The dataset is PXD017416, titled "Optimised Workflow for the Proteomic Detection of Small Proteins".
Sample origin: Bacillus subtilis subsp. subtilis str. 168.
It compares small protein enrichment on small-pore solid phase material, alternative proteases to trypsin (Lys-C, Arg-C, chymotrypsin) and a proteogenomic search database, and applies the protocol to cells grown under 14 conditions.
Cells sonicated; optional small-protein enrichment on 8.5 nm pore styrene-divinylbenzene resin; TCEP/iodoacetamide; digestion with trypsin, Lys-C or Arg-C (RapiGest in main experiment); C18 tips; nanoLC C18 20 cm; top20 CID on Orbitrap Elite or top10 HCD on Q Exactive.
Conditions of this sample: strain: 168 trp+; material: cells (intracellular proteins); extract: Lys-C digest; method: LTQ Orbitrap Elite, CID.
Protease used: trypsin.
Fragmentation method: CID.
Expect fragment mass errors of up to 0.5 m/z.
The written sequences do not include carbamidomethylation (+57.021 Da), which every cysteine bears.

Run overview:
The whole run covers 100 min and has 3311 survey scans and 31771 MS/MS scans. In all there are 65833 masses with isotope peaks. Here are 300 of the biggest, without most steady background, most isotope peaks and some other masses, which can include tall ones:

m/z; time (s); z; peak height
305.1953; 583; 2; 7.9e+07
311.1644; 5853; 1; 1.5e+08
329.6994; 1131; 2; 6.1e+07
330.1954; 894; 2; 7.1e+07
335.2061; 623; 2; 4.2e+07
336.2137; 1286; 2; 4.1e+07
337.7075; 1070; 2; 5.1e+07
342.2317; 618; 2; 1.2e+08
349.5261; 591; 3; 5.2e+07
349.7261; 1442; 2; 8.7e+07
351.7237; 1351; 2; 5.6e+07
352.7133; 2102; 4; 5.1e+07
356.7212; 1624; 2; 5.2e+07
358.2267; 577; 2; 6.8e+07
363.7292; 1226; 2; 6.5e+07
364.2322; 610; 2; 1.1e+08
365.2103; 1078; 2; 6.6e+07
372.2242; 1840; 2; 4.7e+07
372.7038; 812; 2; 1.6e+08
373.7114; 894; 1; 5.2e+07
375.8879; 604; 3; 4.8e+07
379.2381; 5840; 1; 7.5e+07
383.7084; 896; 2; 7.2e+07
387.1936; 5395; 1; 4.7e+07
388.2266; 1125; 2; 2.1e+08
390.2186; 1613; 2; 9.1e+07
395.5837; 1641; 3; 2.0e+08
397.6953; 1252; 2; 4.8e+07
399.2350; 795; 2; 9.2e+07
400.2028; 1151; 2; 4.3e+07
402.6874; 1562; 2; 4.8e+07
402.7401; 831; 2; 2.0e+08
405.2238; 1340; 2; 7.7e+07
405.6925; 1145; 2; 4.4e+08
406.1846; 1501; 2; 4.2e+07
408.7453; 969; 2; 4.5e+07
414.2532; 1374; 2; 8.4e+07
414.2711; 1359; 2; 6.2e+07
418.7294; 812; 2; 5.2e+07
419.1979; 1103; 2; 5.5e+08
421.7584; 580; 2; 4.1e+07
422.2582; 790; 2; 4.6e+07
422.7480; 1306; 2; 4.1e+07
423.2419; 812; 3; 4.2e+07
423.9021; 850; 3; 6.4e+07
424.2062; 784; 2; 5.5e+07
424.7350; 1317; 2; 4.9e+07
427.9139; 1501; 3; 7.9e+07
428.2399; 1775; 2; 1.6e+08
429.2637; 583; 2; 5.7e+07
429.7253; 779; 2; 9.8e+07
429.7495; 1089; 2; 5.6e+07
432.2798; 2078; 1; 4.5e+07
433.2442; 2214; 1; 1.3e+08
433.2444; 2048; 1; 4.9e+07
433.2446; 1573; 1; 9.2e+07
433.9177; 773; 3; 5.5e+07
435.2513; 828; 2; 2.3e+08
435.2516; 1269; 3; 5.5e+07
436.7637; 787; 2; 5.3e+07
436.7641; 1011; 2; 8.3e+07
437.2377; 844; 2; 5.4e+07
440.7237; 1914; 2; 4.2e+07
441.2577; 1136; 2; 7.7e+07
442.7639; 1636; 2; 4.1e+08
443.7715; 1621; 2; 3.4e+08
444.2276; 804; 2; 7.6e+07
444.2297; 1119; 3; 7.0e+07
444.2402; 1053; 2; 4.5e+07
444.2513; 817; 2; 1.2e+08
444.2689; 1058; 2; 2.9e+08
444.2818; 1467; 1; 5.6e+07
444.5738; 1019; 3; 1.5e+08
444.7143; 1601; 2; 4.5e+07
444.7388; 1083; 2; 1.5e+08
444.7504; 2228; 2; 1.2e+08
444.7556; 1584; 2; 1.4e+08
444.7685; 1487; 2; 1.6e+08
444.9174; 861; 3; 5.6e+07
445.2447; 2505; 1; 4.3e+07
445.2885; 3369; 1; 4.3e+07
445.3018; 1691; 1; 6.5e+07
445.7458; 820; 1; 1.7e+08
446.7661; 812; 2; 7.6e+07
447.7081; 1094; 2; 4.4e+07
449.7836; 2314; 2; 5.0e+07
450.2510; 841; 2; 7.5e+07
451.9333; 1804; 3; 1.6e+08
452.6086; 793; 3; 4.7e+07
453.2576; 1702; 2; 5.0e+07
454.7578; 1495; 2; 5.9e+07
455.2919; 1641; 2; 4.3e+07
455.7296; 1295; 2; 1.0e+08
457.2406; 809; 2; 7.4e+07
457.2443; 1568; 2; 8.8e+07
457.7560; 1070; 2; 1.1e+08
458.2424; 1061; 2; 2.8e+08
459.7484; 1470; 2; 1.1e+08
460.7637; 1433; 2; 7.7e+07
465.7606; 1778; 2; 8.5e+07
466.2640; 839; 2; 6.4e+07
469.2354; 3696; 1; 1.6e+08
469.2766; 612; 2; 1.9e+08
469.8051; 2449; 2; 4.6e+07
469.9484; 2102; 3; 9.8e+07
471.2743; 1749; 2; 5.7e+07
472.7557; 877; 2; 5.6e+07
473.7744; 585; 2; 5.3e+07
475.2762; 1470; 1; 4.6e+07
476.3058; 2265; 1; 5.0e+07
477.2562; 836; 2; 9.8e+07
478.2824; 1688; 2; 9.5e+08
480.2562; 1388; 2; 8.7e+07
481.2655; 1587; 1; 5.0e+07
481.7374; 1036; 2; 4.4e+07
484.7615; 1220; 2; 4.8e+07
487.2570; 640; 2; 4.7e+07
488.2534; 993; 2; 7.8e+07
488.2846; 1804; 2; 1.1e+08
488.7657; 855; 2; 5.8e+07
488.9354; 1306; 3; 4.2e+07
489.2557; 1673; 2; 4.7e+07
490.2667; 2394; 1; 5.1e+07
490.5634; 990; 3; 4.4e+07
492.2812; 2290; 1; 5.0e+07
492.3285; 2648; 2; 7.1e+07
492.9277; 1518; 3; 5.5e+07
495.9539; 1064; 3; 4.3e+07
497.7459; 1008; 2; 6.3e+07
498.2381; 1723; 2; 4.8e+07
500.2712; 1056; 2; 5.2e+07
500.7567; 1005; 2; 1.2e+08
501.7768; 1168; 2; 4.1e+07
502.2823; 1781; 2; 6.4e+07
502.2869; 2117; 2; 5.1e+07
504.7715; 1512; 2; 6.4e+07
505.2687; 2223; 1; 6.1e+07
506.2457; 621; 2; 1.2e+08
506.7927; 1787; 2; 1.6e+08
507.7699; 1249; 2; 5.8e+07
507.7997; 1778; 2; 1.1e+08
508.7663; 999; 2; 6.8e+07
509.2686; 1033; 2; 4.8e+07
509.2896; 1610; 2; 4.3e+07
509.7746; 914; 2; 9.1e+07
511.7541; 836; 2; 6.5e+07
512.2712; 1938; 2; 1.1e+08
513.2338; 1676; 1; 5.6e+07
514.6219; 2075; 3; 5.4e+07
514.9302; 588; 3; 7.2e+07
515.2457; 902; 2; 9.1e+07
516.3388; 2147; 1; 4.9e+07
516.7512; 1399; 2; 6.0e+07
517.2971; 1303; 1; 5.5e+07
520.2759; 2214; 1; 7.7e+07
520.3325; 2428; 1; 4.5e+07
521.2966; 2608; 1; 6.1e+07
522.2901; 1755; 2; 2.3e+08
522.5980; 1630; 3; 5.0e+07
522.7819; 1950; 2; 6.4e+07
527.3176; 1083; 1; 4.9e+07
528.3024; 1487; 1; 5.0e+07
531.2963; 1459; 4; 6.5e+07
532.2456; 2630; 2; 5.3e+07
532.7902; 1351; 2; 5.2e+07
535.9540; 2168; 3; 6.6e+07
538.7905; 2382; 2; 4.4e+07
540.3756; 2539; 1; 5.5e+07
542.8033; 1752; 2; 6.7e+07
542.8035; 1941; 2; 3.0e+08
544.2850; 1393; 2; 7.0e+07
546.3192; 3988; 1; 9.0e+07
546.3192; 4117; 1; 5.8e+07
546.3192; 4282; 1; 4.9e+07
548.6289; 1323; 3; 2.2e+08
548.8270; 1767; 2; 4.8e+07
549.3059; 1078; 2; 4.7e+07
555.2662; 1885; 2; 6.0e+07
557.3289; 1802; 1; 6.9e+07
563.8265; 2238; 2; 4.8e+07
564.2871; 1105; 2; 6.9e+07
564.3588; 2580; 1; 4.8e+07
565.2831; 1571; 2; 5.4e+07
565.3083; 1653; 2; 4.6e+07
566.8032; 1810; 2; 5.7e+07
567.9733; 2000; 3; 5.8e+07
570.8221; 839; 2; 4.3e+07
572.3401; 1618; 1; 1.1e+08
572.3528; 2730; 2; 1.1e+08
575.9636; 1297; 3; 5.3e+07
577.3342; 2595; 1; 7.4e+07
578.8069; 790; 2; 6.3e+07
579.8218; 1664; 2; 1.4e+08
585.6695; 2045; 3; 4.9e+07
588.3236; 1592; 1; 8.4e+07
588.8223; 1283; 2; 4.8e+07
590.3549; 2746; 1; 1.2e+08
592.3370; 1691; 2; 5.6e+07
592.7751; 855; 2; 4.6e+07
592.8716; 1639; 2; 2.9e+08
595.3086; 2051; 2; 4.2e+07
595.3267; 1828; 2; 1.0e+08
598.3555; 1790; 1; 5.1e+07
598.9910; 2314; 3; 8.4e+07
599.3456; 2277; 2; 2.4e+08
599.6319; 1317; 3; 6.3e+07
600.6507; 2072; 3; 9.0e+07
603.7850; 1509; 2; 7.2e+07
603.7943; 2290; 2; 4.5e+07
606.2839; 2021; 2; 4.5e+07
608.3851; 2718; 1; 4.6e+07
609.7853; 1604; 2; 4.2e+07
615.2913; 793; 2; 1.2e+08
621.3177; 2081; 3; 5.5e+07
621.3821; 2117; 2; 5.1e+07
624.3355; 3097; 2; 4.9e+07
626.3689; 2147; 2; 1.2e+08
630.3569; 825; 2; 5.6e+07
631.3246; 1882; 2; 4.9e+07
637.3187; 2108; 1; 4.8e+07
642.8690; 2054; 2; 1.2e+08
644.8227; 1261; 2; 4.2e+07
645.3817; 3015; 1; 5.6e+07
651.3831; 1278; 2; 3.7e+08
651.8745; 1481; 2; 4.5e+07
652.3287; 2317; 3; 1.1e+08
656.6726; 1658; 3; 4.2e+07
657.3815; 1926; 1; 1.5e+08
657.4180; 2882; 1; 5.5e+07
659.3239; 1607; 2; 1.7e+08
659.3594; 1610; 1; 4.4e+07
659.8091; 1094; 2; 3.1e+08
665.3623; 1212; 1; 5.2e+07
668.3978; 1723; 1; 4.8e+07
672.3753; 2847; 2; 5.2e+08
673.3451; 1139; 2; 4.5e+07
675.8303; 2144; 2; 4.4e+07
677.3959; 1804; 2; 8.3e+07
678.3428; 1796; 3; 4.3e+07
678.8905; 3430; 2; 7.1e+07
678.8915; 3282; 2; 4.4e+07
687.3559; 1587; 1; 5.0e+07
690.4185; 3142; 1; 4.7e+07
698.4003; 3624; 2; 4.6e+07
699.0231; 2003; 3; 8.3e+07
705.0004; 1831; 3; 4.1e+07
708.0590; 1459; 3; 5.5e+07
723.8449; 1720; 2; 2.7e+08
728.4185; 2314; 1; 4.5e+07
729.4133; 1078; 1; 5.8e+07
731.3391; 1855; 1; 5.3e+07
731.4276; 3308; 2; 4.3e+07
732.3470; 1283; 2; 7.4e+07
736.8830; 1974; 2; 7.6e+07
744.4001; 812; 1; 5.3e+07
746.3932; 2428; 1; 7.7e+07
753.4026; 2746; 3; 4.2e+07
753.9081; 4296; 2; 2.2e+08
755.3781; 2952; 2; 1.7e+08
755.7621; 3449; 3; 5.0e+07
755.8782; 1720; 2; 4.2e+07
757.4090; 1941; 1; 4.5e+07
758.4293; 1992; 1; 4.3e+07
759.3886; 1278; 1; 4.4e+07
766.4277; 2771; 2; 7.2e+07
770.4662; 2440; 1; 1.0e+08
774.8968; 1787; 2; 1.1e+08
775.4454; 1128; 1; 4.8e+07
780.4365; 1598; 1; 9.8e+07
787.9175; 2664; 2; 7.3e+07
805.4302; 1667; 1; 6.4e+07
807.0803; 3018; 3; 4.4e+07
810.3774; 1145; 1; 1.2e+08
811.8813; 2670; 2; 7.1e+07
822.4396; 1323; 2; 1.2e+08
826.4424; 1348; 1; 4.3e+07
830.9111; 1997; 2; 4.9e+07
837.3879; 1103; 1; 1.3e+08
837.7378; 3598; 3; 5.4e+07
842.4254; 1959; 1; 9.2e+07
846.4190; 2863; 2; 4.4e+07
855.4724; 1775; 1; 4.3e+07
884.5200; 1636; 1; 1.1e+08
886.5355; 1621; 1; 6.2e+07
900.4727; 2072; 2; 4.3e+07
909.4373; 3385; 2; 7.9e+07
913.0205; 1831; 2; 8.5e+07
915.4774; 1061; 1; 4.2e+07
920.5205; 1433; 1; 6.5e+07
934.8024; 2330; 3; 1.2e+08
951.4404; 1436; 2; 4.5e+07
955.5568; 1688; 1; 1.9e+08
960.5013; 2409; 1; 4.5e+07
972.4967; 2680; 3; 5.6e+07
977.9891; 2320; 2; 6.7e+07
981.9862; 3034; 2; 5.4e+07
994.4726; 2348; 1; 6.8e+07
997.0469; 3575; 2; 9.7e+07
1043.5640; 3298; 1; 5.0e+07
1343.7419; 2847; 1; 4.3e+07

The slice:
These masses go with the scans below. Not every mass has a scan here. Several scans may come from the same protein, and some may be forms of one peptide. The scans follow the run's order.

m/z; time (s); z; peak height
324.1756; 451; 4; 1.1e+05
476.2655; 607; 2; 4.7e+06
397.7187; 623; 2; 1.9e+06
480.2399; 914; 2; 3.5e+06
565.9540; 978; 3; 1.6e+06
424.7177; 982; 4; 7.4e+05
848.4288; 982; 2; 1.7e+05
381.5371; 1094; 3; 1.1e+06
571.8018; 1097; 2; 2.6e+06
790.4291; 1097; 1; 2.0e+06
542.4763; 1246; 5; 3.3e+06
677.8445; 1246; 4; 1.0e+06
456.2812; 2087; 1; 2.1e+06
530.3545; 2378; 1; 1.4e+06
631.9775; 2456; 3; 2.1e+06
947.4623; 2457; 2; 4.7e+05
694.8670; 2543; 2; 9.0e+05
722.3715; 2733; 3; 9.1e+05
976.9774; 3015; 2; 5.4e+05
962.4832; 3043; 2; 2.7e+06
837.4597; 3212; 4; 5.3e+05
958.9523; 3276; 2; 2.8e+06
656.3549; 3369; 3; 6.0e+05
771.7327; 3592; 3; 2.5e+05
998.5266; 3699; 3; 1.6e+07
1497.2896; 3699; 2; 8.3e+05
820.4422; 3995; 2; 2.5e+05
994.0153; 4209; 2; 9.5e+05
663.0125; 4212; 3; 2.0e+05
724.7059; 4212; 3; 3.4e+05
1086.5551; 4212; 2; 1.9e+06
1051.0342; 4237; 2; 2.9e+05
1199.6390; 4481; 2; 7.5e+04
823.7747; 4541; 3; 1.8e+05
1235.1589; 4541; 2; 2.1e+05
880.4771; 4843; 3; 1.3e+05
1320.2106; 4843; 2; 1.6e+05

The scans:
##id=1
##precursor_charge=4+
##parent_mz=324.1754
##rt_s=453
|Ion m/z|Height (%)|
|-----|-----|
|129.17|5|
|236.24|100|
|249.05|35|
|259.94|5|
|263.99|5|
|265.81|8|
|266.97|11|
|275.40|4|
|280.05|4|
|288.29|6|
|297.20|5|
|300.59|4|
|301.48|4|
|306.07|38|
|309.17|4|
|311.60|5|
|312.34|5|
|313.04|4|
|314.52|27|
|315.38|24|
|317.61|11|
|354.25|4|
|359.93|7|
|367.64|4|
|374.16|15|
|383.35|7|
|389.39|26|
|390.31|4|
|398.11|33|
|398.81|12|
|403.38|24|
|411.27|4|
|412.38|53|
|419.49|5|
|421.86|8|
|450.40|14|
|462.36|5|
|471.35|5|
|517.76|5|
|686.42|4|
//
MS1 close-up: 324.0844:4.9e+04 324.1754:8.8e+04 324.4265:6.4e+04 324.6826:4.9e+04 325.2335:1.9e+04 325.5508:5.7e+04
Rank 1: YRHTQHPGGLK
Certainty: 0.99
Next best: n/a
Protein: Large ribosomal subunit protein uL13 (rplM, P70974)
Interpreted peaks:
236.24,y5^2
374.16,y4
403.38,b6-H2O^2
412.38,b6^2
471.35,y5
517.76,b9^2
686.42,b5

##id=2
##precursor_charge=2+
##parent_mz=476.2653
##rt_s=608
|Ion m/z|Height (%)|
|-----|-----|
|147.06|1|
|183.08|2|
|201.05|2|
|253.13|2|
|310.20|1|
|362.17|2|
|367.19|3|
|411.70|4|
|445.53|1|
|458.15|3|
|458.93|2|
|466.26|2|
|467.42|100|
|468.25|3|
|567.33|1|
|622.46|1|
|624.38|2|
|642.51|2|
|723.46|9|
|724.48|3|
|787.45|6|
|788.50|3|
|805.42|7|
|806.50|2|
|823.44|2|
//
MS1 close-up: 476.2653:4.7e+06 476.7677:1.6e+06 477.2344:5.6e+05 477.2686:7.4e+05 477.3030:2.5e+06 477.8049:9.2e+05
Rank 1: EVTRVGYK
Certainty: 0.99
Next best: n/a
Protein: Large ribosomal subunit protein uL24 (rplX, P0CI78)
Interpreted peaks:
201.05,a2
310.20,y2
367.19,y3
411.70,y7^2
466.26,y4
467.42,precursor-H2O^2
567.33,b5-H2O
624.38,b6-H2O
723.46,y6
724.48,y6 iso1
787.45,b7-H2O

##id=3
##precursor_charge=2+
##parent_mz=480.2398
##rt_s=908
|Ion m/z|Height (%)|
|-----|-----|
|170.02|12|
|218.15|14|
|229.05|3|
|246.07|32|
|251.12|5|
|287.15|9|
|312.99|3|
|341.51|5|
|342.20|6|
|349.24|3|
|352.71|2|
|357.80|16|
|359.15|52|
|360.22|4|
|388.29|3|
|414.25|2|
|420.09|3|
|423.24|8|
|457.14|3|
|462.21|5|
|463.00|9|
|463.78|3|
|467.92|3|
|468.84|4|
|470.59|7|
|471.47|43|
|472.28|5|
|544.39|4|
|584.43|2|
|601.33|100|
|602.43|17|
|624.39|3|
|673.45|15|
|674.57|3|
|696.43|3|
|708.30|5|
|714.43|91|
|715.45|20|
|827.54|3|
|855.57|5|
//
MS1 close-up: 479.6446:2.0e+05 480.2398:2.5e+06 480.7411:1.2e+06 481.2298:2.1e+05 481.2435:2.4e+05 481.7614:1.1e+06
Rank 1: DENGNAIVK
Certainty: 0.85
Next best: n/a
Protein: RusA family crossover junction endodeoxyribonuclease (J5227_08360, A0A8I1WCC4)
Interpreted peaks:
246.07,y2
359.15,b3 or y3
471.47,precursor-H2O^2
544.39,y5
601.33,y6
602.43,y6 iso1
696.43,b7-H2O
714.43,b7
827.54,y8-NH3

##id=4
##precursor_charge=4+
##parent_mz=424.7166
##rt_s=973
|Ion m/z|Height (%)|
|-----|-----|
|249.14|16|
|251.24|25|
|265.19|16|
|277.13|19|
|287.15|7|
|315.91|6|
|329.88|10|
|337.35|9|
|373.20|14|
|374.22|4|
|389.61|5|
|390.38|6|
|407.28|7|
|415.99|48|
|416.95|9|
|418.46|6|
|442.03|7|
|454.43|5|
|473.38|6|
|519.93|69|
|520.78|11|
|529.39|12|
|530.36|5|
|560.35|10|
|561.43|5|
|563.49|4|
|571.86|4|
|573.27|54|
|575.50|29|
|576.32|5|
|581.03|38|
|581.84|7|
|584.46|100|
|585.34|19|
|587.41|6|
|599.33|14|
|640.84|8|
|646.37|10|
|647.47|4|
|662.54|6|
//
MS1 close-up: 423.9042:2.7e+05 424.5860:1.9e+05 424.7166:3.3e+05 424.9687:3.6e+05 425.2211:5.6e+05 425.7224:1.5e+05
Rank 1: SRTALEMRTNYPEK
Certainty: 0.99
Next best: n/a
Protein: Large ribosomal subunit protein uL13 (rplM, P70974)
Interpreted peaks:
265.19,b5^2
329.88,b6^2
373.20,y3
374.22,y3 iso1
415.99,b4
416.95,b4 iso1
454.43,y7^2
473.38,b8^2
519.93,y8^2
529.39,b5
530.36,b5 iso1
575.50,y9-H2O^2
581.03,b10^2
584.46,y9^2
640.84,y10^2
662.54,b11^2

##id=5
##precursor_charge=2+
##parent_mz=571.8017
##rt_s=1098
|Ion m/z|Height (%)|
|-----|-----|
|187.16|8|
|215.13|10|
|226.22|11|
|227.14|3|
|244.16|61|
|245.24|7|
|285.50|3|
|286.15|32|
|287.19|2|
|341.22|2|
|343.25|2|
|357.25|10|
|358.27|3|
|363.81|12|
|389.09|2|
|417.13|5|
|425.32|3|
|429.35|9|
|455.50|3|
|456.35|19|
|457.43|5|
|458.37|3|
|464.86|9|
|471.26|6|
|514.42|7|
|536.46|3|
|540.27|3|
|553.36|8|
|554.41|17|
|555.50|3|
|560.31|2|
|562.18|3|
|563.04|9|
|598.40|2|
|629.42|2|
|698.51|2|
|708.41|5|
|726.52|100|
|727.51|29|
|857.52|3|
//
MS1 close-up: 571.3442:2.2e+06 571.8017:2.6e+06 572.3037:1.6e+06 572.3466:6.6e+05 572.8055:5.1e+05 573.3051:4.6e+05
Rank 1: DVAMPGTPRAK
Certainty: 0.99
Next best: n/a
Protein: Organic hydroperoxide resistance protein OhrA (ohrA, O34762)
Interpreted peaks:
187.16,a2
215.13,b2
286.15,b3
357.25,y3-NH3
358.27,y3-NH3 iso1
363.81,y7^2
389.09,a4
417.13,b4
429.35,y8^2
464.86,y9^2
471.26,y4
553.36,b6-H2O
554.41,y5-H2O
555.50,y5-H2O iso1
563.04,precursor-H2O^2
629.42,y6
708.41,y7-H2O
726.52,y7
727.51,y7 iso1
857.52,y8

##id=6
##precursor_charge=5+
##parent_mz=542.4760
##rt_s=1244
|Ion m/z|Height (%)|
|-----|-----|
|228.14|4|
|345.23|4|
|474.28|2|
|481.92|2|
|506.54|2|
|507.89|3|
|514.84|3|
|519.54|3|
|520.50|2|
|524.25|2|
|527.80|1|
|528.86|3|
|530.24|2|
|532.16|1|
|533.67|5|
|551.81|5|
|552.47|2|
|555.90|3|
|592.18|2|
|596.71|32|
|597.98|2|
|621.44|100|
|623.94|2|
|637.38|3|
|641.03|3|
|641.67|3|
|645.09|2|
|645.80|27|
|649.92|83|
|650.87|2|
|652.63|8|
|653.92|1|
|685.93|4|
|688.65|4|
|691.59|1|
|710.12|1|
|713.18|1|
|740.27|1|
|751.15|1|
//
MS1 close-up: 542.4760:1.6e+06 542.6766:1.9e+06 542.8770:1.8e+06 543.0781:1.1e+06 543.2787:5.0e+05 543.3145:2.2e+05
Rank 1: LNVYRGSEHPHEAQKPEVYELRG
Certainty: 0.99
Next best: n/a
Protein: Large ribosomal subunit protein uL13 (rplM, P70974)
Interpreted peaks:
228.14,b2
345.23,y3
474.28,y4
528.86,b9^2
551.81,y14^3
637.38,y5
645.80,b11^2 or y11^2
652.63,b17-H2O^3

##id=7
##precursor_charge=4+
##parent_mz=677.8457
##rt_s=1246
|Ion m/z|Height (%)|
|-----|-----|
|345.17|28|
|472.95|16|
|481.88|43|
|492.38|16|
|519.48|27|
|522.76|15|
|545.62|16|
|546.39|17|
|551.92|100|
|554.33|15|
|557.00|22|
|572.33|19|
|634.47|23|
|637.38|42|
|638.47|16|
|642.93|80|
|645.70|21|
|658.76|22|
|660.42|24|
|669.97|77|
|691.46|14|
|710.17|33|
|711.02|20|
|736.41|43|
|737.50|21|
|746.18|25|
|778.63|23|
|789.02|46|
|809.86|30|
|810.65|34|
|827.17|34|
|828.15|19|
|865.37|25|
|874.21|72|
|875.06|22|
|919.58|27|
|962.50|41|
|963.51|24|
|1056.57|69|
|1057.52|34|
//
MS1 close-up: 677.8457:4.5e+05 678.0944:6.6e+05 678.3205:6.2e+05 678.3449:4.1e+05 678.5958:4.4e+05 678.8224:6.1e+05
Same neutral mass as scan 6, at another charge and at about the same time. Shared peaks include that scan's y3, y5 and y14^3.
Rank 1: LNVYRGSEHPHEAQKPEVYELRG
Certainty: 0.99
Next best: n/a
Protein: Large ribosomal subunit protein uL13 (rplM, P70974)
Interpreted peaks:
345.17,y3
481.88,y8^2
519.48,y13^3
551.92,y14^3
637.38,y5
638.47,y5 iso1
645.70,y11^2 or b11^2
691.46,b18^3
710.17,y12^2 or b12^2
736.41,y6
737.50,y6 iso1
778.63,y13^2
809.86,b14^2
827.17,y14^2
865.37,y7
874.21,b15^2
919.58,b8
962.50,y8
963.51,y8 iso1
1056.57,b9
1057.52,b9 iso1

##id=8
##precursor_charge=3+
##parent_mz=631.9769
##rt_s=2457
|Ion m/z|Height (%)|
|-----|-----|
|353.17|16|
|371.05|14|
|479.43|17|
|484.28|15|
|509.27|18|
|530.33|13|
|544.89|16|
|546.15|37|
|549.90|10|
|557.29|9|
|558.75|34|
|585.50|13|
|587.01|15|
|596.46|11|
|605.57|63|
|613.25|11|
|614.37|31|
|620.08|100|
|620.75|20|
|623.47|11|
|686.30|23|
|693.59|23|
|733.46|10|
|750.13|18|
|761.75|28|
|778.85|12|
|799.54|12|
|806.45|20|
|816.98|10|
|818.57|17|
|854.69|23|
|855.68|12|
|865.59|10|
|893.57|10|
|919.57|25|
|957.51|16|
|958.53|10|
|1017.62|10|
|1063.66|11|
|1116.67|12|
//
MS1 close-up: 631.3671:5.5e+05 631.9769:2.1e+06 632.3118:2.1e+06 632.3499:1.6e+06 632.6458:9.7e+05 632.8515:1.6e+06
Rank 1: EEHLTDVIGTLESHGEK
Certainty: 0.99
Next best: n/a
Protein: Phosphoribosylformylglycinamidine cyclo-ligase (purM, P12043)
Interpreted peaks:
479.43,y9^2
509.27,b4
546.15,y15^3
557.29,y5
585.50,y11^2
686.30,y6
693.59,y13^2
750.13,y14^2
799.54,y7
806.45,b7-H2O
818.57,y15^2
865.59,b16-H2O^2
957.51,y9
958.53,y9 iso1

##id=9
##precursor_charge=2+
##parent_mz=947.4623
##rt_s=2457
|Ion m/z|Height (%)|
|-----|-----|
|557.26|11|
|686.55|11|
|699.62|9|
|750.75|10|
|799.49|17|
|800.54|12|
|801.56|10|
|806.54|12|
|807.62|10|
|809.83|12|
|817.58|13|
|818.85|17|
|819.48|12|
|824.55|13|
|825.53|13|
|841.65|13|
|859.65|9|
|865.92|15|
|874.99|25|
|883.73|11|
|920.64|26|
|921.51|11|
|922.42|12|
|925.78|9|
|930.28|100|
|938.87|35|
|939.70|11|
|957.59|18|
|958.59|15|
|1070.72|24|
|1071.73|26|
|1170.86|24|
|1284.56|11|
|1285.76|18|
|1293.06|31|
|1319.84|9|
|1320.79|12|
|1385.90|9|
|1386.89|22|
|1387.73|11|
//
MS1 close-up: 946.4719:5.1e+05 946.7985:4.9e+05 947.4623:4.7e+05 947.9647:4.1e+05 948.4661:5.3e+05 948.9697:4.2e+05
Same neutral mass as scan 8, at another charge and at about the same time. The peaks in common include scan 8's y5, y6, y7, y9 and y15^2.
Rank 1: EEHLTDVIGTLESHGEK
Certainty: 0.99
Next best: n/a
Protein: Phosphoribosylformylglycinamidine cyclo-ligase (purM, P12043)
Interpreted peaks:
557.26,y5
686.55,y6
799.49,y7
806.54,b7-H2O
818.85,y15^2
824.55,b7
938.87,precursor-H2O^2
957.59,y9
1070.72,y10
1284.56,y12
1319.84,b12-H2O
1385.90,y13

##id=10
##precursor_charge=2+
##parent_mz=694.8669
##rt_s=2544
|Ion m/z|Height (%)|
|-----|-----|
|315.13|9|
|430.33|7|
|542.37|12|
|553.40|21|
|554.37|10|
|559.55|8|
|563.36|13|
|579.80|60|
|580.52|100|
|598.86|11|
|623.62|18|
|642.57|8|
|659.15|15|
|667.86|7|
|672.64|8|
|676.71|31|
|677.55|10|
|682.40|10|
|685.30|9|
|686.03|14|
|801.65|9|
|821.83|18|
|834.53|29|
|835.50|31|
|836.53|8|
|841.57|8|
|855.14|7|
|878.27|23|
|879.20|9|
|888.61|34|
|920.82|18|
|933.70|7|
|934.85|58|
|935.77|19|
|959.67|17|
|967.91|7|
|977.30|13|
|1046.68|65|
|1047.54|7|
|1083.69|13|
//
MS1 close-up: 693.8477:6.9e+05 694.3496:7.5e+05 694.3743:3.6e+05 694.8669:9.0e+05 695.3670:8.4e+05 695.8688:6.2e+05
Rank 1: GEGVSASELEALVK
Certainty: 0.99
Next best: n/a
Protein: Organic hydroperoxide resistance protein OhrA (ohrA, O34762)
Interpreted peaks:
315.13,a4
542.37,y5-NH3
559.55,y5
672.64,y6
686.03,precursor-H2O^2
801.65,y7
888.61,y8
959.67,y9 or b10
1046.68,y10
1047.54,y10 iso1

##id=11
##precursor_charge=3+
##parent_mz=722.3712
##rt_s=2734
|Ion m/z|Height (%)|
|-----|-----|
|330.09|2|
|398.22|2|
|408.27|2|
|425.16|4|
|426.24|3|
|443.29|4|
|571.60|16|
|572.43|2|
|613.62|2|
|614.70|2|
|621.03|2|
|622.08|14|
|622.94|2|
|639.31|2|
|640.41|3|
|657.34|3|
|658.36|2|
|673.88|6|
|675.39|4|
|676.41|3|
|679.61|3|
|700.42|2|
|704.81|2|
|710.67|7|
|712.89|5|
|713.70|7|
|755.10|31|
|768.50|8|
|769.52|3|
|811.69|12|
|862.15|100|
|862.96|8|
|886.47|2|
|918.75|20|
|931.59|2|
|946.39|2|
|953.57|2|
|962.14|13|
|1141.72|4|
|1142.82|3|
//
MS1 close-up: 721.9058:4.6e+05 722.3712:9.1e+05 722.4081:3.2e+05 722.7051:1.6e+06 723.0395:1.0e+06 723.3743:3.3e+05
Rank 1: AGNSITIPGFLENRFGDQTK
Certainty: 0.90
Next best: n/a
Protein: High-affinity proline transporter PutP (putP, P94392)
Interpreted peaks:
425.16,b5-H2O
443.29,b5
640.41,b7-NH3
657.34,b7
658.36,b7 iso1
755.10,y13^2
811.69,y14^2
862.15,y15^2
918.75,y16^2
962.14,y17^2

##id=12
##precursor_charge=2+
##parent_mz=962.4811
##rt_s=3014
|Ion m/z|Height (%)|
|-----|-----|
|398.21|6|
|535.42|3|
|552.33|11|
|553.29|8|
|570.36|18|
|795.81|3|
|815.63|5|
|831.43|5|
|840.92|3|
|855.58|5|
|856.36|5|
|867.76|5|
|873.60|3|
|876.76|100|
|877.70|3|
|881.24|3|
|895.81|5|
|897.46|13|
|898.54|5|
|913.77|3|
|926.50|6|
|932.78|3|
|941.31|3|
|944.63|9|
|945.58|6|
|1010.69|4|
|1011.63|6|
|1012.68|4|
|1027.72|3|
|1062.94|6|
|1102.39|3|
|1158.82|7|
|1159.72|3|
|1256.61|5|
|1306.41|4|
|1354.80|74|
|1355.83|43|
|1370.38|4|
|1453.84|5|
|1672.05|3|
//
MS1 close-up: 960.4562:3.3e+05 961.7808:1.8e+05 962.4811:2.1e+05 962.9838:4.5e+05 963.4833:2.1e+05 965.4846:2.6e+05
Rank 1: TAPSNVPVFNPAFDITPH
Certainty: 0.90
Next best: n/a
Protein: Methylthioribose-1-phosphate isomerase (mtnA, O31662)
Interpreted peaks:
552.33,b6-H2O
570.36,b6
876.76,y16^2
897.46,y8
898.54,y8 iso1
1010.69,b10-NH3
1011.63,y9
1012.68,y9 iso1
1027.72,b10
1354.80,y12
1355.83,y12 iso1
1453.84,y13
1672.05,b16

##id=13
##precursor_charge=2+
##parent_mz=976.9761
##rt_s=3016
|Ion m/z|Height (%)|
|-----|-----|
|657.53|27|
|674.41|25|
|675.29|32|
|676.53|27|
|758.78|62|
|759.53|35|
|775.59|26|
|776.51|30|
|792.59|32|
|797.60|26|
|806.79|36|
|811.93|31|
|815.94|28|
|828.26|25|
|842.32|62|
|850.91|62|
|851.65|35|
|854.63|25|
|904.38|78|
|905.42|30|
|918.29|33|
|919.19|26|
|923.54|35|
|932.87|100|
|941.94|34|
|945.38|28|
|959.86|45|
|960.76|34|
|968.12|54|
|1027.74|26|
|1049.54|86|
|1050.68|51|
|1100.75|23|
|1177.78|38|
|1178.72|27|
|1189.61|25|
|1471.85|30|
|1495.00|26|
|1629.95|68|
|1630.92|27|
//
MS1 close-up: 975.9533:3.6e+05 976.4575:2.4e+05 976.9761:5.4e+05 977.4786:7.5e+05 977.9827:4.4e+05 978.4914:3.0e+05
Rank 1: EIADFVTKPVDEDGIAYA
Certainty: 0.90
Next best: n/a
Protein: Putative phosphatase YkrA (ykrA, Q45494)
Interpreted peaks:
657.53,b6-H2O
675.29,b6
776.51,b7
904.38,b8
905.42,b8 iso1
968.12,precursor-H2O^2
1049.54,y10
1050.68,y10 iso1
1100.75,b10
1177.78,y11
1178.72,y11 iso1
1629.95,b15
1630.92,b15 iso1

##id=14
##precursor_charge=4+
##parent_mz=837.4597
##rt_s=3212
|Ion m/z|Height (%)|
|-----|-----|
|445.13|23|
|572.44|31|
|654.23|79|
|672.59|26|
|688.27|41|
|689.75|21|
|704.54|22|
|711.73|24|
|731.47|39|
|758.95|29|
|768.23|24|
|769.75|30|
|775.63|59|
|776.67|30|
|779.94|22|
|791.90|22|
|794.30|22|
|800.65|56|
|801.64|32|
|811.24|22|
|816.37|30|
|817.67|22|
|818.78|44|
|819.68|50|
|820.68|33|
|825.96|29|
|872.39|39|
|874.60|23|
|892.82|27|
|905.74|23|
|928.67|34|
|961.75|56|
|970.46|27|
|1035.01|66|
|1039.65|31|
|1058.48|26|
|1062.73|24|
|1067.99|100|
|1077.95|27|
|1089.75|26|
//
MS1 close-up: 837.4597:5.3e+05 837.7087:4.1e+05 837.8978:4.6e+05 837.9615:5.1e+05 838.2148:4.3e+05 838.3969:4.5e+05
Rank 1: not identified

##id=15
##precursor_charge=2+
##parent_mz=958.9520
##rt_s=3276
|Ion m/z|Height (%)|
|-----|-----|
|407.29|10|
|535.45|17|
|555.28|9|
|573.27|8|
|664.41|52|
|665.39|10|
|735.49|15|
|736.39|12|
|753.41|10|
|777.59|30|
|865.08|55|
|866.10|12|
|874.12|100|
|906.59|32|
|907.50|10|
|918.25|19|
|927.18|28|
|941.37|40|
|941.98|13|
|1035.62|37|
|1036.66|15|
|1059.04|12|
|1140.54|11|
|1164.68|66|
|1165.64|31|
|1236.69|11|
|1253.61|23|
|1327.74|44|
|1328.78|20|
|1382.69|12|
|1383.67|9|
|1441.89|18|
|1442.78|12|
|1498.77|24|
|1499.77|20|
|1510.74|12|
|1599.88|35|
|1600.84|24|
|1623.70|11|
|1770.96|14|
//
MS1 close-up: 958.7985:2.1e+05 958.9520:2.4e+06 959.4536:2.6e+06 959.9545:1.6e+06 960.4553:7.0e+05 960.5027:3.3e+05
Rank 1: GIM[Oxidation]TGNYEEEIEQLFK
Certainty: 0.99
Next best: n/a
Protein: Methylthioribose-1-phosphate isomerase (mtnA, O31662)
Interpreted peaks:
407.29,y3
535.45,y4
573.27,b6-NH3
664.41,y5
665.39,y5 iso1
735.49,b7-H2O
753.41,b7
777.59,y6
865.08,y14-H2O^2
874.12,y14^2
906.59,y7
907.50,y7 iso1
1035.62,y8
1036.66,y8 iso1
1140.54,b10
1164.68,y9
1165.64,y9 iso1
1236.69,b11-NH3
1253.61,b11
1327.74,y10
1328.78,y10 iso1
1382.69,b12
1383.67,b12 iso1
1441.89,y11
1442.78,y11 iso1
1498.77,y12
1499.77,y12 iso1
1510.74,b13
1599.88,y13
1600.84,y13 iso1
1623.70,b14
1770.96,b15

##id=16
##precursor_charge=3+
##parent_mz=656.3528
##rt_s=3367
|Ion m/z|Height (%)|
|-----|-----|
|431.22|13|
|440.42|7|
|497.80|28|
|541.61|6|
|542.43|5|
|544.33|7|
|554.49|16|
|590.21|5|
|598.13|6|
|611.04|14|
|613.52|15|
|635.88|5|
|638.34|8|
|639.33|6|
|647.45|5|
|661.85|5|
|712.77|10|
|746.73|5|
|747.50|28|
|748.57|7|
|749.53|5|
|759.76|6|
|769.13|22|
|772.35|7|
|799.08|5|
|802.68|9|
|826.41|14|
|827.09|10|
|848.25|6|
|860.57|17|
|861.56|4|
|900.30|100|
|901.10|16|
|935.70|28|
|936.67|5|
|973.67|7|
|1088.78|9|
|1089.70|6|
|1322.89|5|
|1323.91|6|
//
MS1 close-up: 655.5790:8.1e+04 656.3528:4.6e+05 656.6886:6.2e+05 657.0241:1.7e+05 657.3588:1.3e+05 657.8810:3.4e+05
Rank 1: PAFDITPHDLISGIITEK
Certainty: 0.99
Next best: n/a
Protein: Methylthioribose-1-phosphate isomerase (mtnA, O31662)
Interpreted peaks:
431.22,b4
440.42,b8^2
497.80,b9^2
544.33,b5
554.49,b10^2
611.04,b11^2
613.52,y11^2
661.85,y12^2
712.77,y13^2
747.50,y7
748.57,y7 iso1
769.13,y14^2
826.41,y15^2
860.57,y8
900.30,y16^2
935.70,y17^2
973.67,y9
1088.78,y10
1089.70,y10 iso1
1322.89,y12

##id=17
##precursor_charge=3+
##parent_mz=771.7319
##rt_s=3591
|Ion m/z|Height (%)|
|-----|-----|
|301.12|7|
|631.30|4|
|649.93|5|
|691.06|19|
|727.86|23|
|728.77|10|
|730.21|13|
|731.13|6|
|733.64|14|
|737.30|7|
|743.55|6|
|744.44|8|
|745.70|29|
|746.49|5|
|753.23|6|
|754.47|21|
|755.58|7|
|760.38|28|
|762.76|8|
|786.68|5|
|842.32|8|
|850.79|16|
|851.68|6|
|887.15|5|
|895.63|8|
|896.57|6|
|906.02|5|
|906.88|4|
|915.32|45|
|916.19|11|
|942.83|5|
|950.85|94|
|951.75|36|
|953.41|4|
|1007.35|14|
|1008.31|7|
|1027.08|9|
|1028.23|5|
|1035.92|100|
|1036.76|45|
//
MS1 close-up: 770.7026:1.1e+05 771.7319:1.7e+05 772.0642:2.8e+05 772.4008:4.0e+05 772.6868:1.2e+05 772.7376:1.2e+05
Rank 1: DQGLAEQILEHAISTFQREK
Certainty: 0.99
Next best: n/a
Protein: UPF0302 protein YpiB (ypiB, P54390)
Interpreted peaks:
301.12,b3
691.06,y18^3
730.21,y12^2
733.64,y19^3
744.44,b14-H2O^2
786.68,y13^2
850.79,y14^2
895.63,y7
896.57,y7 iso1
906.02,y15-H2O^2
915.32,y15^2
950.85,y16^2
1007.35,y17^2
1035.92,y18^2

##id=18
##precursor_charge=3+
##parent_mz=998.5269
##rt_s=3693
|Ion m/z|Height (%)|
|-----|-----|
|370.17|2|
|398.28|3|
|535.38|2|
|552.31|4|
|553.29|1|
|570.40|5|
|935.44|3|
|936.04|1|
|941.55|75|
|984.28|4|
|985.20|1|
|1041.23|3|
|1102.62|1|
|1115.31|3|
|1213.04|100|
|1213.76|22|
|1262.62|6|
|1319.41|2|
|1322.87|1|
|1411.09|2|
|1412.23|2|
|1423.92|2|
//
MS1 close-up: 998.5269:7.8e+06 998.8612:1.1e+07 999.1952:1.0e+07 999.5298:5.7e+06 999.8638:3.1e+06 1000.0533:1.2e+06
Rank 1: TAPSNVPVFNPAFDITPHDLISGIITEK
Certainty: 0.90
Next best: n/a
Protein: Methylthioribose-1-phosphate isomerase (mtnA, O31662)
Interpreted peaks:
552.31,b6-H2O
553.29,b6-H2O iso1
570.40,b6
941.55,y26^3
984.28,y18^2
1041.23,y19^2
1213.04,y22^2
1262.62,y23^2
1319.41,y24^2
1322.87,y12
1423.92,y13

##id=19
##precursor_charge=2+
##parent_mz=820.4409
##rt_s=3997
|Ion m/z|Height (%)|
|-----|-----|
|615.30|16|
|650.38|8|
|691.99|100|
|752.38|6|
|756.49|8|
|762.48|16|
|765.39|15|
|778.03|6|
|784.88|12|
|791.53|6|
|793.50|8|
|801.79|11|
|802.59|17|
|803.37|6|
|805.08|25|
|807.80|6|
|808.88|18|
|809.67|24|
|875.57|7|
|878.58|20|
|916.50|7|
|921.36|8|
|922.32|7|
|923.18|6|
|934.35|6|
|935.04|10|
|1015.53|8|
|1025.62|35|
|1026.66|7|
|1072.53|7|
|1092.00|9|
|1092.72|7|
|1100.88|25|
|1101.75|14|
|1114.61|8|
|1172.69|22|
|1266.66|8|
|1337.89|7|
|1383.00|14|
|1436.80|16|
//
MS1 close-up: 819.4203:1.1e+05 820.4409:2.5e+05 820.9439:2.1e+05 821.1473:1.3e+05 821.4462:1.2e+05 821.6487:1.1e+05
Rank 1: GAEPLFFLDYLAVGK
Certainty: 0.99
Next best: n/a
Protein: Phosphoribosylformylglycinamidine cyclo-ligase (purM, P12043)
Interpreted peaks:
615.30,b6
650.38,y6
691.99,y12^2
756.49,y13^2
762.48,b7
765.39,y7
875.57,b8
878.58,y8
1025.62,y9
1026.66,y9 iso1
1172.69,y10
1266.66,b11
1337.89,b12
1383.00,y12
1436.80,b13

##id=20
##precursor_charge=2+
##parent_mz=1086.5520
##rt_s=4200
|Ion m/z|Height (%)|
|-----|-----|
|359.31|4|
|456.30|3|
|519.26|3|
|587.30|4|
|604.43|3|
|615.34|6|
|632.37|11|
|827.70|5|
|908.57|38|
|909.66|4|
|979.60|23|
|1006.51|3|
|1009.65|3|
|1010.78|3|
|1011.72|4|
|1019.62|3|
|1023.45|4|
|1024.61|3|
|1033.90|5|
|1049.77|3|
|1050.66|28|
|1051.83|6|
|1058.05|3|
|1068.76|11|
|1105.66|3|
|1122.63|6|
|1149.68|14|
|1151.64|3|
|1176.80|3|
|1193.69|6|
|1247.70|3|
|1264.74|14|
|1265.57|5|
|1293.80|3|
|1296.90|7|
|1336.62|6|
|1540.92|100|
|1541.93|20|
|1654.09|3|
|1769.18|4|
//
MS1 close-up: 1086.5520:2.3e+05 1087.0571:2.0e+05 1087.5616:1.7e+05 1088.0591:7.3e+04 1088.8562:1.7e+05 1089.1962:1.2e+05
Rank 1: ANAFDIPFFVAAPLSTFDTK
Certainty: 0.90
Next best: n/a
Protein: Methylthioribose-1-phosphate isomerase (mtnA, O31662)
Interpreted peaks:
519.26,b5
604.43,a6
615.34,b6-NH3
632.37,b6
827.70,y15^2
908.57,y8
909.66,y8 iso1
979.60,y9
1006.51,b9-NH3
1023.45,b9
1024.61,b9 iso1
1050.66,y10
1051.83,y10 iso1
1105.66,b10-NH3
1122.63,b10
1149.68,y11
1176.80,b11-NH3
1193.69,b11
1247.70,b12-NH3
1264.74,b12
1265.57,b12 iso1
1296.90,y12
1540.92,y14
1541.93,y14 iso1
1654.09,y15

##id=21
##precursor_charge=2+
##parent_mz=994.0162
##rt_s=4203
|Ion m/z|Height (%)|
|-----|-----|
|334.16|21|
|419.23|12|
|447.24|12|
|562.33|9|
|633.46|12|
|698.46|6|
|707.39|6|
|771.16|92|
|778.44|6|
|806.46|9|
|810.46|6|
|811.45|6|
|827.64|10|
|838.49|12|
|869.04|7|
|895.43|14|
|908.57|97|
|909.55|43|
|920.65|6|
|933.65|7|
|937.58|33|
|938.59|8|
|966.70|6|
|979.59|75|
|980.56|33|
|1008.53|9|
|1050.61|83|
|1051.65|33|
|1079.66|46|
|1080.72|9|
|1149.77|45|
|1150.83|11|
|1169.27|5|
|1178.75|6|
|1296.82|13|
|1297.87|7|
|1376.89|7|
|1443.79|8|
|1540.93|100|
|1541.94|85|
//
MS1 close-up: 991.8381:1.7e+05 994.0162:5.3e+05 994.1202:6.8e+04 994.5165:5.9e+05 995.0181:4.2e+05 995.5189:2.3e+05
Against scan 20, the neutral mass is about 185.07 Da lighter. Recurring here: scan 20's y8, y9, y10, y11, y12, y14 and y15^2. Shifted by that mass: scan 20's b5 to 334.16 (b3 here), b6 to 447.24 (b4 here), b9 to 838.49 (b7 here), b10 to 937.58 (b8 here), b11 to 1008.53 (b9 here).
Rank 1: AFDIPFFVAAPLSTFDTK
Certainty: 0.99
Next best: n/a
Protein: Methylthioribose-1-phosphate isomerase (mtnA, O31662)
Interpreted peaks:
334.16,b3
419.23,a4
447.24,b4
698.46,y6
771.16,y14^2
810.46,a7
811.45,y7
827.64,y15^2
838.49,b7
908.57,y8
909.55,y8 iso1
937.58,b8
938.59,b8 iso1
979.59,y9
980.56,y9 iso1
1008.53,b9
1050.61,y10
1051.65,y10 iso1
1079.66,b10
1080.72,b10 iso1
1149.77,y11
1150.83,y11 iso1
1296.82,y12
1297.87,y12 iso1
1376.89,b13
1443.79,y13
1540.93,y14
1541.94,y14 iso1

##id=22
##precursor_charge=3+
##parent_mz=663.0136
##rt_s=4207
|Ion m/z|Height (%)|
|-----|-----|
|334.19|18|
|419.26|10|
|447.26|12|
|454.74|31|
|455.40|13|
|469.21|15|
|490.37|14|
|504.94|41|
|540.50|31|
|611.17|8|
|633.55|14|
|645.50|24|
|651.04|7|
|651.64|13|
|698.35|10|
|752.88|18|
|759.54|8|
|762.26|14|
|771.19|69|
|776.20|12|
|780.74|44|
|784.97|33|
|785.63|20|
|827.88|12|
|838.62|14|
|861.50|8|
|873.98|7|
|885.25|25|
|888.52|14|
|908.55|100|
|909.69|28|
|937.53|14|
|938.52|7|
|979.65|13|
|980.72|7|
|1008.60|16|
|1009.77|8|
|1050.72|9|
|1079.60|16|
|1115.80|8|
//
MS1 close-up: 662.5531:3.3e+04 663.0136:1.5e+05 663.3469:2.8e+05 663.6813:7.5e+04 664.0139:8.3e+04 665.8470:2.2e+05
The same neutral mass as scan 21, at another charge and at about the same time. Shared peaks include that scan's b9, b10, y6, y8, y9, y10, y14^2 and y15^2.
Rank 1: AFDIPFFVAAPLSTFDTK
Certainty: 0.99
Next best: n/a
Protein: Methylthioribose-1-phosphate isomerase (mtnA, O31662)
Interpreted peaks:
334.19,b3
419.26,a4
447.26,b4
454.74,y8^2
490.37,y9^2
504.94,b9^2
540.50,b10^2
645.50,b12^2
698.35,y6
771.19,y14^2
827.88,y15^2
838.62,b7
861.50,b16-H2O^2
885.25,y16^2
908.55,y8
909.69,y8 iso1
937.53,b8
938.52,b8 iso1
979.65,y9
980.72,y9 iso1
1008.60,b9
1009.77,b9 iso1
1050.72,y10
1079.60,b10

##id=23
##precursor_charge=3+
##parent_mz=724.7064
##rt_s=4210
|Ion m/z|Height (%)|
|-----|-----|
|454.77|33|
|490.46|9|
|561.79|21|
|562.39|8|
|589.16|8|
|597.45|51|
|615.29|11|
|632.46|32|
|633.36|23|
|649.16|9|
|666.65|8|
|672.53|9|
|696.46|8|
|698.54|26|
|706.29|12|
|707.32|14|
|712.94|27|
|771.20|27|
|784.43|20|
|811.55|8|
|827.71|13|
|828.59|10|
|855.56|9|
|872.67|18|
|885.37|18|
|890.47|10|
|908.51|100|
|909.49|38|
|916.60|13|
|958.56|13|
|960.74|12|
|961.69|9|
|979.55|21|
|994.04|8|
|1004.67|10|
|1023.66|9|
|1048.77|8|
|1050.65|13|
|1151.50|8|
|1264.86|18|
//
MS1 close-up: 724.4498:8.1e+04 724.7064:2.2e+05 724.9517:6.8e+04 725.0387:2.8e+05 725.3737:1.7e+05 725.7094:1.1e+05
Same neutral mass as scan 20, in a different charge state and at about the same time. Recurring here: that scan's b6, b9, b12, y8, y9, y10 and y15^2.
Rank 1: ANAFDIPFFVAAPLSTFDTK
Certainty: 0.99
Next best: n/a
Protein: Methylthioribose-1-phosphate isomerase (mtnA, O31662)
Interpreted peaks:
454.77,y8^2
490.46,y9^2
561.79,b10^2
597.45,b11^2
615.29,b6-NH3
632.46,b6
649.16,y12^2
672.53,b13-H2O^2
698.54,y6
771.20,y14^2
811.55,y7
827.71,y15^2
885.37,y16^2
908.51,y8
909.49,y8 iso1
958.56,y17^2
979.55,y9
994.04,y18^2
1004.67,b19-H2O^2
1023.66,b9
1050.65,y10
1264.86,b12

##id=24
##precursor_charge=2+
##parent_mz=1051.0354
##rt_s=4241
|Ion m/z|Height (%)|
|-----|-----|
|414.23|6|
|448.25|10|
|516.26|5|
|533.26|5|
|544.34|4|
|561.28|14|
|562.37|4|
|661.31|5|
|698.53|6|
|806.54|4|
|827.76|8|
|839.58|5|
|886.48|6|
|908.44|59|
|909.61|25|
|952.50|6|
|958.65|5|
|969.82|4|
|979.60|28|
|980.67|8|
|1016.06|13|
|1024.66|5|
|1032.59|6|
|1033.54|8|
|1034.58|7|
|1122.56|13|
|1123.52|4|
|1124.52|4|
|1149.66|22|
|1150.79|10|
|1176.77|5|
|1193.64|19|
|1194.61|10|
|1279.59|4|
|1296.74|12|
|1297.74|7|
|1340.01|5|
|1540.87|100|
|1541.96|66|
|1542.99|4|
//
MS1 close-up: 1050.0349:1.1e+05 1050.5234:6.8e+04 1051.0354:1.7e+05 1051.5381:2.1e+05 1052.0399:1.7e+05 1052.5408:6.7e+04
Compared with scan 20, the neutral mass is about 71.03 Da lighter. Shared peaks include that scan's y8, y9, y11, y12, y14 and y15^2. Shifted by that mass: that scan's b5 to 448.25 (b4 here), b6 to 561.28 (b5 here), b9 to 952.50 (b8 here), b11 to 1122.56 (b10 here), b12 to 1193.64 (b11 here).
Rank 1: NAFDIPFFVAAPLSTFDTK
Certainty: 0.90
Next best: n/a
Protein: Methylthioribose-1-phosphate isomerase (mtnA, O31662)
Interpreted peaks:
448.25,b4
533.26,a5
544.34,b5-NH3
561.28,b5
562.37,b5 iso1
698.53,y6
827.76,y15^2
908.44,y8
909.61,y8 iso1
952.50,b8
958.65,y17^2
979.60,y9
980.67,y9 iso1
1032.59,y10-H2O
1033.54,b9-H2O or y10-NH3
1122.56,b10
1123.52,b10 iso1
1149.66,y11
1150.79,y11 iso1
1193.64,b11
1194.61,b11 iso1
1296.74,y12
1297.74,y12 iso1
1540.87,y14
1541.96,y14 iso1

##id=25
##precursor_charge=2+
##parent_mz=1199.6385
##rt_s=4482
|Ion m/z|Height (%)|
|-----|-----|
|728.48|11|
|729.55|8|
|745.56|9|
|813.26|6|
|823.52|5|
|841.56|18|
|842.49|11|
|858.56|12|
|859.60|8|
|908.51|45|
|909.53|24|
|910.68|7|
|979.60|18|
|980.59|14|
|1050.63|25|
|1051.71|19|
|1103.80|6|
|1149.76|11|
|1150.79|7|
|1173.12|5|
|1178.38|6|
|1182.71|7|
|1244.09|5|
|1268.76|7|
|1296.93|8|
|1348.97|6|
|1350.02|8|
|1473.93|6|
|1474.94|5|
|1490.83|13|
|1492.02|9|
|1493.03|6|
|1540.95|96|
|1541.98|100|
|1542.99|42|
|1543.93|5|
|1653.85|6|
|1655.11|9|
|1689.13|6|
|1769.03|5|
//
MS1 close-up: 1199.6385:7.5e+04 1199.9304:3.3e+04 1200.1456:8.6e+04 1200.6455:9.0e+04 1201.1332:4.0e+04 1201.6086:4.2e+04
Relative to scan 23, the neutral mass is about 226.17 Da heavier. Shared peaks include scan 23's y8, y9 and y10. Moved by the same mass: scan 23's b6 to 858.56 (b8 here), b12 to 1490.83 (b14 here).
Rank 1: ILANAFDIPFFVAAPLSTFDTK
Certainty: 0.90
Next best: n/a
Protein: Methylthioribose-1-phosphate isomerase (mtnA, O31662)
Interpreted peaks:
728.48,b7-NH3
745.56,b7
841.56,b8-NH3
842.49,b8-NH3 iso1
858.56,b8
859.60,b8 iso1
908.51,y8
909.53,y8 iso1
979.60,y9
980.59,y9 iso1
1050.63,y10
1051.71,y10 iso1
1149.76,y11
1150.79,y11 iso1
1296.93,y12
1348.97,b12
1473.93,b14-NH3
1474.94,b14-NH3 iso1
1490.83,b14
1492.02,b14 iso1
1540.95,y14
1541.98,y14 iso1
1653.85,y15
1769.03,y16

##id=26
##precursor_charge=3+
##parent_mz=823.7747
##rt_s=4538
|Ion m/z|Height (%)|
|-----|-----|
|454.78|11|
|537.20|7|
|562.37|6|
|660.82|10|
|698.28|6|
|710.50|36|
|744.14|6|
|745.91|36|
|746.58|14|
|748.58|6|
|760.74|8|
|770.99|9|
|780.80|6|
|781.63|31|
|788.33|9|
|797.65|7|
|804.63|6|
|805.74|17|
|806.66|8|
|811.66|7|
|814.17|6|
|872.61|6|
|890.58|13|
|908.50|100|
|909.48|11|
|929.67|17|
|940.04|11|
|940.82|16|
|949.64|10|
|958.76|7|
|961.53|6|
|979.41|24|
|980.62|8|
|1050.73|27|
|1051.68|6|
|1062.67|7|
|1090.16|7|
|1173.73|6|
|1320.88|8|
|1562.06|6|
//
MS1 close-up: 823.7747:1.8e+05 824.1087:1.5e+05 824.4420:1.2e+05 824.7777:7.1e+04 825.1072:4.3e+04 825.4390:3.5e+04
Compared with scan 25, the neutral mass is about 71.04 Da heavier. Recurring here: scan 25's y8, y9 and y10. Moved by the same mass: that scan's b8 to 929.67 (b9 here), b14 to 1562.06 (b15 here).
Rank 1: AILANAFDIPFFVAAPLSTFDTK
Certainty: 0.90
Next best: n/a
Protein: Methylthioribose-1-phosphate isomerase (mtnA, O31662)
Interpreted peaks:
454.78,y8^2
660.82,b12^2
698.28,y6
710.50,b13^2
745.91,b14^2
770.99,y14^2
781.63,b15^2
811.66,y7
890.58,y8-H2O
908.50,y8
909.48,y8 iso1
929.67,b9
949.64,y17-H2O^2
958.76,y17^2
961.53,y9-H2O
979.41,y9
1050.73,y10
1051.68,y10 iso1
1173.73,b11
1320.88,b12
1562.06,b15

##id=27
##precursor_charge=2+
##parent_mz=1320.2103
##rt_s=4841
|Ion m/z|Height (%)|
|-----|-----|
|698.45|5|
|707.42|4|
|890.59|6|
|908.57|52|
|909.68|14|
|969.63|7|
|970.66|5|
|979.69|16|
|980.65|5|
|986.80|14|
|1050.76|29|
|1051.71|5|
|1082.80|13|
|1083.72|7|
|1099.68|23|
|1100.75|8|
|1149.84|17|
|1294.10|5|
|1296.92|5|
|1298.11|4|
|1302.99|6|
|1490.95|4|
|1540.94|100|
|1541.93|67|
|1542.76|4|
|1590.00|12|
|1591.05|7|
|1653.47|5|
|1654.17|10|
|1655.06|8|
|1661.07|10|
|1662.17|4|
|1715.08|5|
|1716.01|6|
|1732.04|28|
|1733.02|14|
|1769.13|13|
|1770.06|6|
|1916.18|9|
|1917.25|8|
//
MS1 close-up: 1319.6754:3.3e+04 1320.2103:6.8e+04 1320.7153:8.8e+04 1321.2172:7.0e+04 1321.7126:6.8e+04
Against scan 26, the neutral mass is about 170.10 Da heavier. The peaks in common include scan 26's y6, y8, y9 and y10. Moved by the same mass: that scan's b9 to 1099.68 (b11 here), b12 to 1490.95 (b14 here), b15 to 1732.04 (b17 here).
Rank 1: GLAILANAFDIPFFVAAPLSTFDTK
Certainty: 0.90
Next best: n/a
Protein: Methylthioribose-1-phosphate isomerase (mtnA, O31662)
Interpreted peaks:
698.45,y6
890.59,y8-H2O
908.57,y8
909.68,y8 iso1
969.63,b10-NH3
970.66,b10-NH3 iso1
979.69,y9
980.65,y9 iso1
986.80,b10
1050.76,y10
1051.71,y10 iso1
1082.80,b11-NH3
1083.72,b11-NH3 iso1
1099.68,b11
1100.75,b11 iso1
1149.84,y11
1296.92,y12
1298.11,y12 iso1
1490.95,b14
1540.94,y14
1541.93,y14 iso1
1590.00,b15
1591.05,b15 iso1
1654.17,y15
1655.06,y15 iso1
1661.07,b16
1662.17,b16 iso1
1715.08,b17-NH3
1716.01,b17-NH3 iso1
1732.04,b17
1733.02,b17 iso1
1769.13,y16
1770.06,y16 iso1
1916.18,y17
1917.25,y17 iso1

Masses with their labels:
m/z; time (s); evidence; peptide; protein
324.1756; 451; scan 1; YRHTQHPGGLK; rplM
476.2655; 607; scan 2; EVTRVGYK; rplX
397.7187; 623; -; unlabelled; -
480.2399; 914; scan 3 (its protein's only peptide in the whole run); DENGNAIVK; RusA family crossover junction endodeoxyribonuclease (A0A8I1WCC4) (rests on one peptide)
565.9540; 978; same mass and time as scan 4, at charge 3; SRTALEMRTNYPEK; rplM
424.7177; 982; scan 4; SRTALEMRTNYPEK; rplM
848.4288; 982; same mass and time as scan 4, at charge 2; SRTALEMRTNYPEK; rplM
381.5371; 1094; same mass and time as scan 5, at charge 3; DVAMPGTPRAK; ohrA
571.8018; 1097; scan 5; DVAMPGTPRAK; ohrA
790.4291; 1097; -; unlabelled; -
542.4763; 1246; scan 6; LNVYRGSEHPHEAQKPEVYELRG; rplM
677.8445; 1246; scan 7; LNVYRGSEHPHEAQKPEVYELRG; rplM
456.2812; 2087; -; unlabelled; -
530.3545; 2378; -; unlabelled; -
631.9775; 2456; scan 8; EEHLTDVIGTLESHGEK; purM
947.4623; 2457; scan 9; EEHLTDVIGTLESHGEK; purM
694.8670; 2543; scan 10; GEGVSASELEALVK; ohrA
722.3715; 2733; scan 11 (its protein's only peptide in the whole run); AGNSITIPGFLENRFGDQTK; putP (rests on one peptide)
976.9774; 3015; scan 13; EIADFVTKPVDEDGIAYA; ykrA
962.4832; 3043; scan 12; TAPSNVPVFNPAFDITPH; mtnA
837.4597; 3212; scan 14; unlabelled; -
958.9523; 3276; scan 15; GIM[Oxidation]TGNYEEEIEQLFK; mtnA
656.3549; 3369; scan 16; PAFDITPHDLISGIITEK; mtnA
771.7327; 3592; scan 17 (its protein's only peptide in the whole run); DQGLAEQILEHAISTFQREK; ypiB (rests on one peptide)
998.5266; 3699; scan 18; TAPSNVPVFNPAFDITPHDLISGIITEK; mtnA
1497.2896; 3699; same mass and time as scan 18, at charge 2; TAPSNVPVFNPAFDITPHDLISGIITEK; mtnA
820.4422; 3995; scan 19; GAEPLFFLDYLAVGK; purM
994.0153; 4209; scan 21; AFDIPFFVAAPLSTFDTK; mtnA
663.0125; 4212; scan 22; AFDIPFFVAAPLSTFDTK; mtnA
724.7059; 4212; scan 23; ANAFDIPFFVAAPLSTFDTK; mtnA
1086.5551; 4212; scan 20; ANAFDIPFFVAAPLSTFDTK; mtnA
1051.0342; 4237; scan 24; NAFDIPFFVAAPLSTFDTK; mtnA
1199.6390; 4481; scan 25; ILANAFDIPFFVAAPLSTFDTK; mtnA
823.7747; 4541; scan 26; AILANAFDIPFFVAAPLSTFDTK; mtnA
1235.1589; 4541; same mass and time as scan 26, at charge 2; AILANAFDIPFFVAAPLSTFDTK; mtnA
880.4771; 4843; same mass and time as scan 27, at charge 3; GLAILANAFDIPFFVAAPLSTFDTK; mtnA
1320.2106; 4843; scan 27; GLAILANAFDIPFFVAAPLSTFDTK; mtnA

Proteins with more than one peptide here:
- Scans 1, 4, 6 and 7: 3 peptides of Large ribosomal subunit protein uL13 (rplM, P70974). These scans cover residues 76-100 and 123-145 of its 145 residues.
- Scans 5 and 10: 2 peptides of Organic hydroperoxide resistance protein OhrA (ohrA, O34762). These scans cover residues 30-40 and 104-117 of its 141 residues.
- Scans 8, 9 and 19: 2 peptides of Phosphoribosylformylglycinamidine cyclo-ligase (purM, P12043). These scans cover residues 96-110 and 309-325 of its 346 residues.
- Scans 12, 15, 16, 18, 20, 21, 22, 23, 24, 25, 26 and 27: 10 peptides of Methylthioribose-1-phosphate isomerase (mtnA, O31662). These scans cover residues 256-280 and 305-348 of its 353 residues.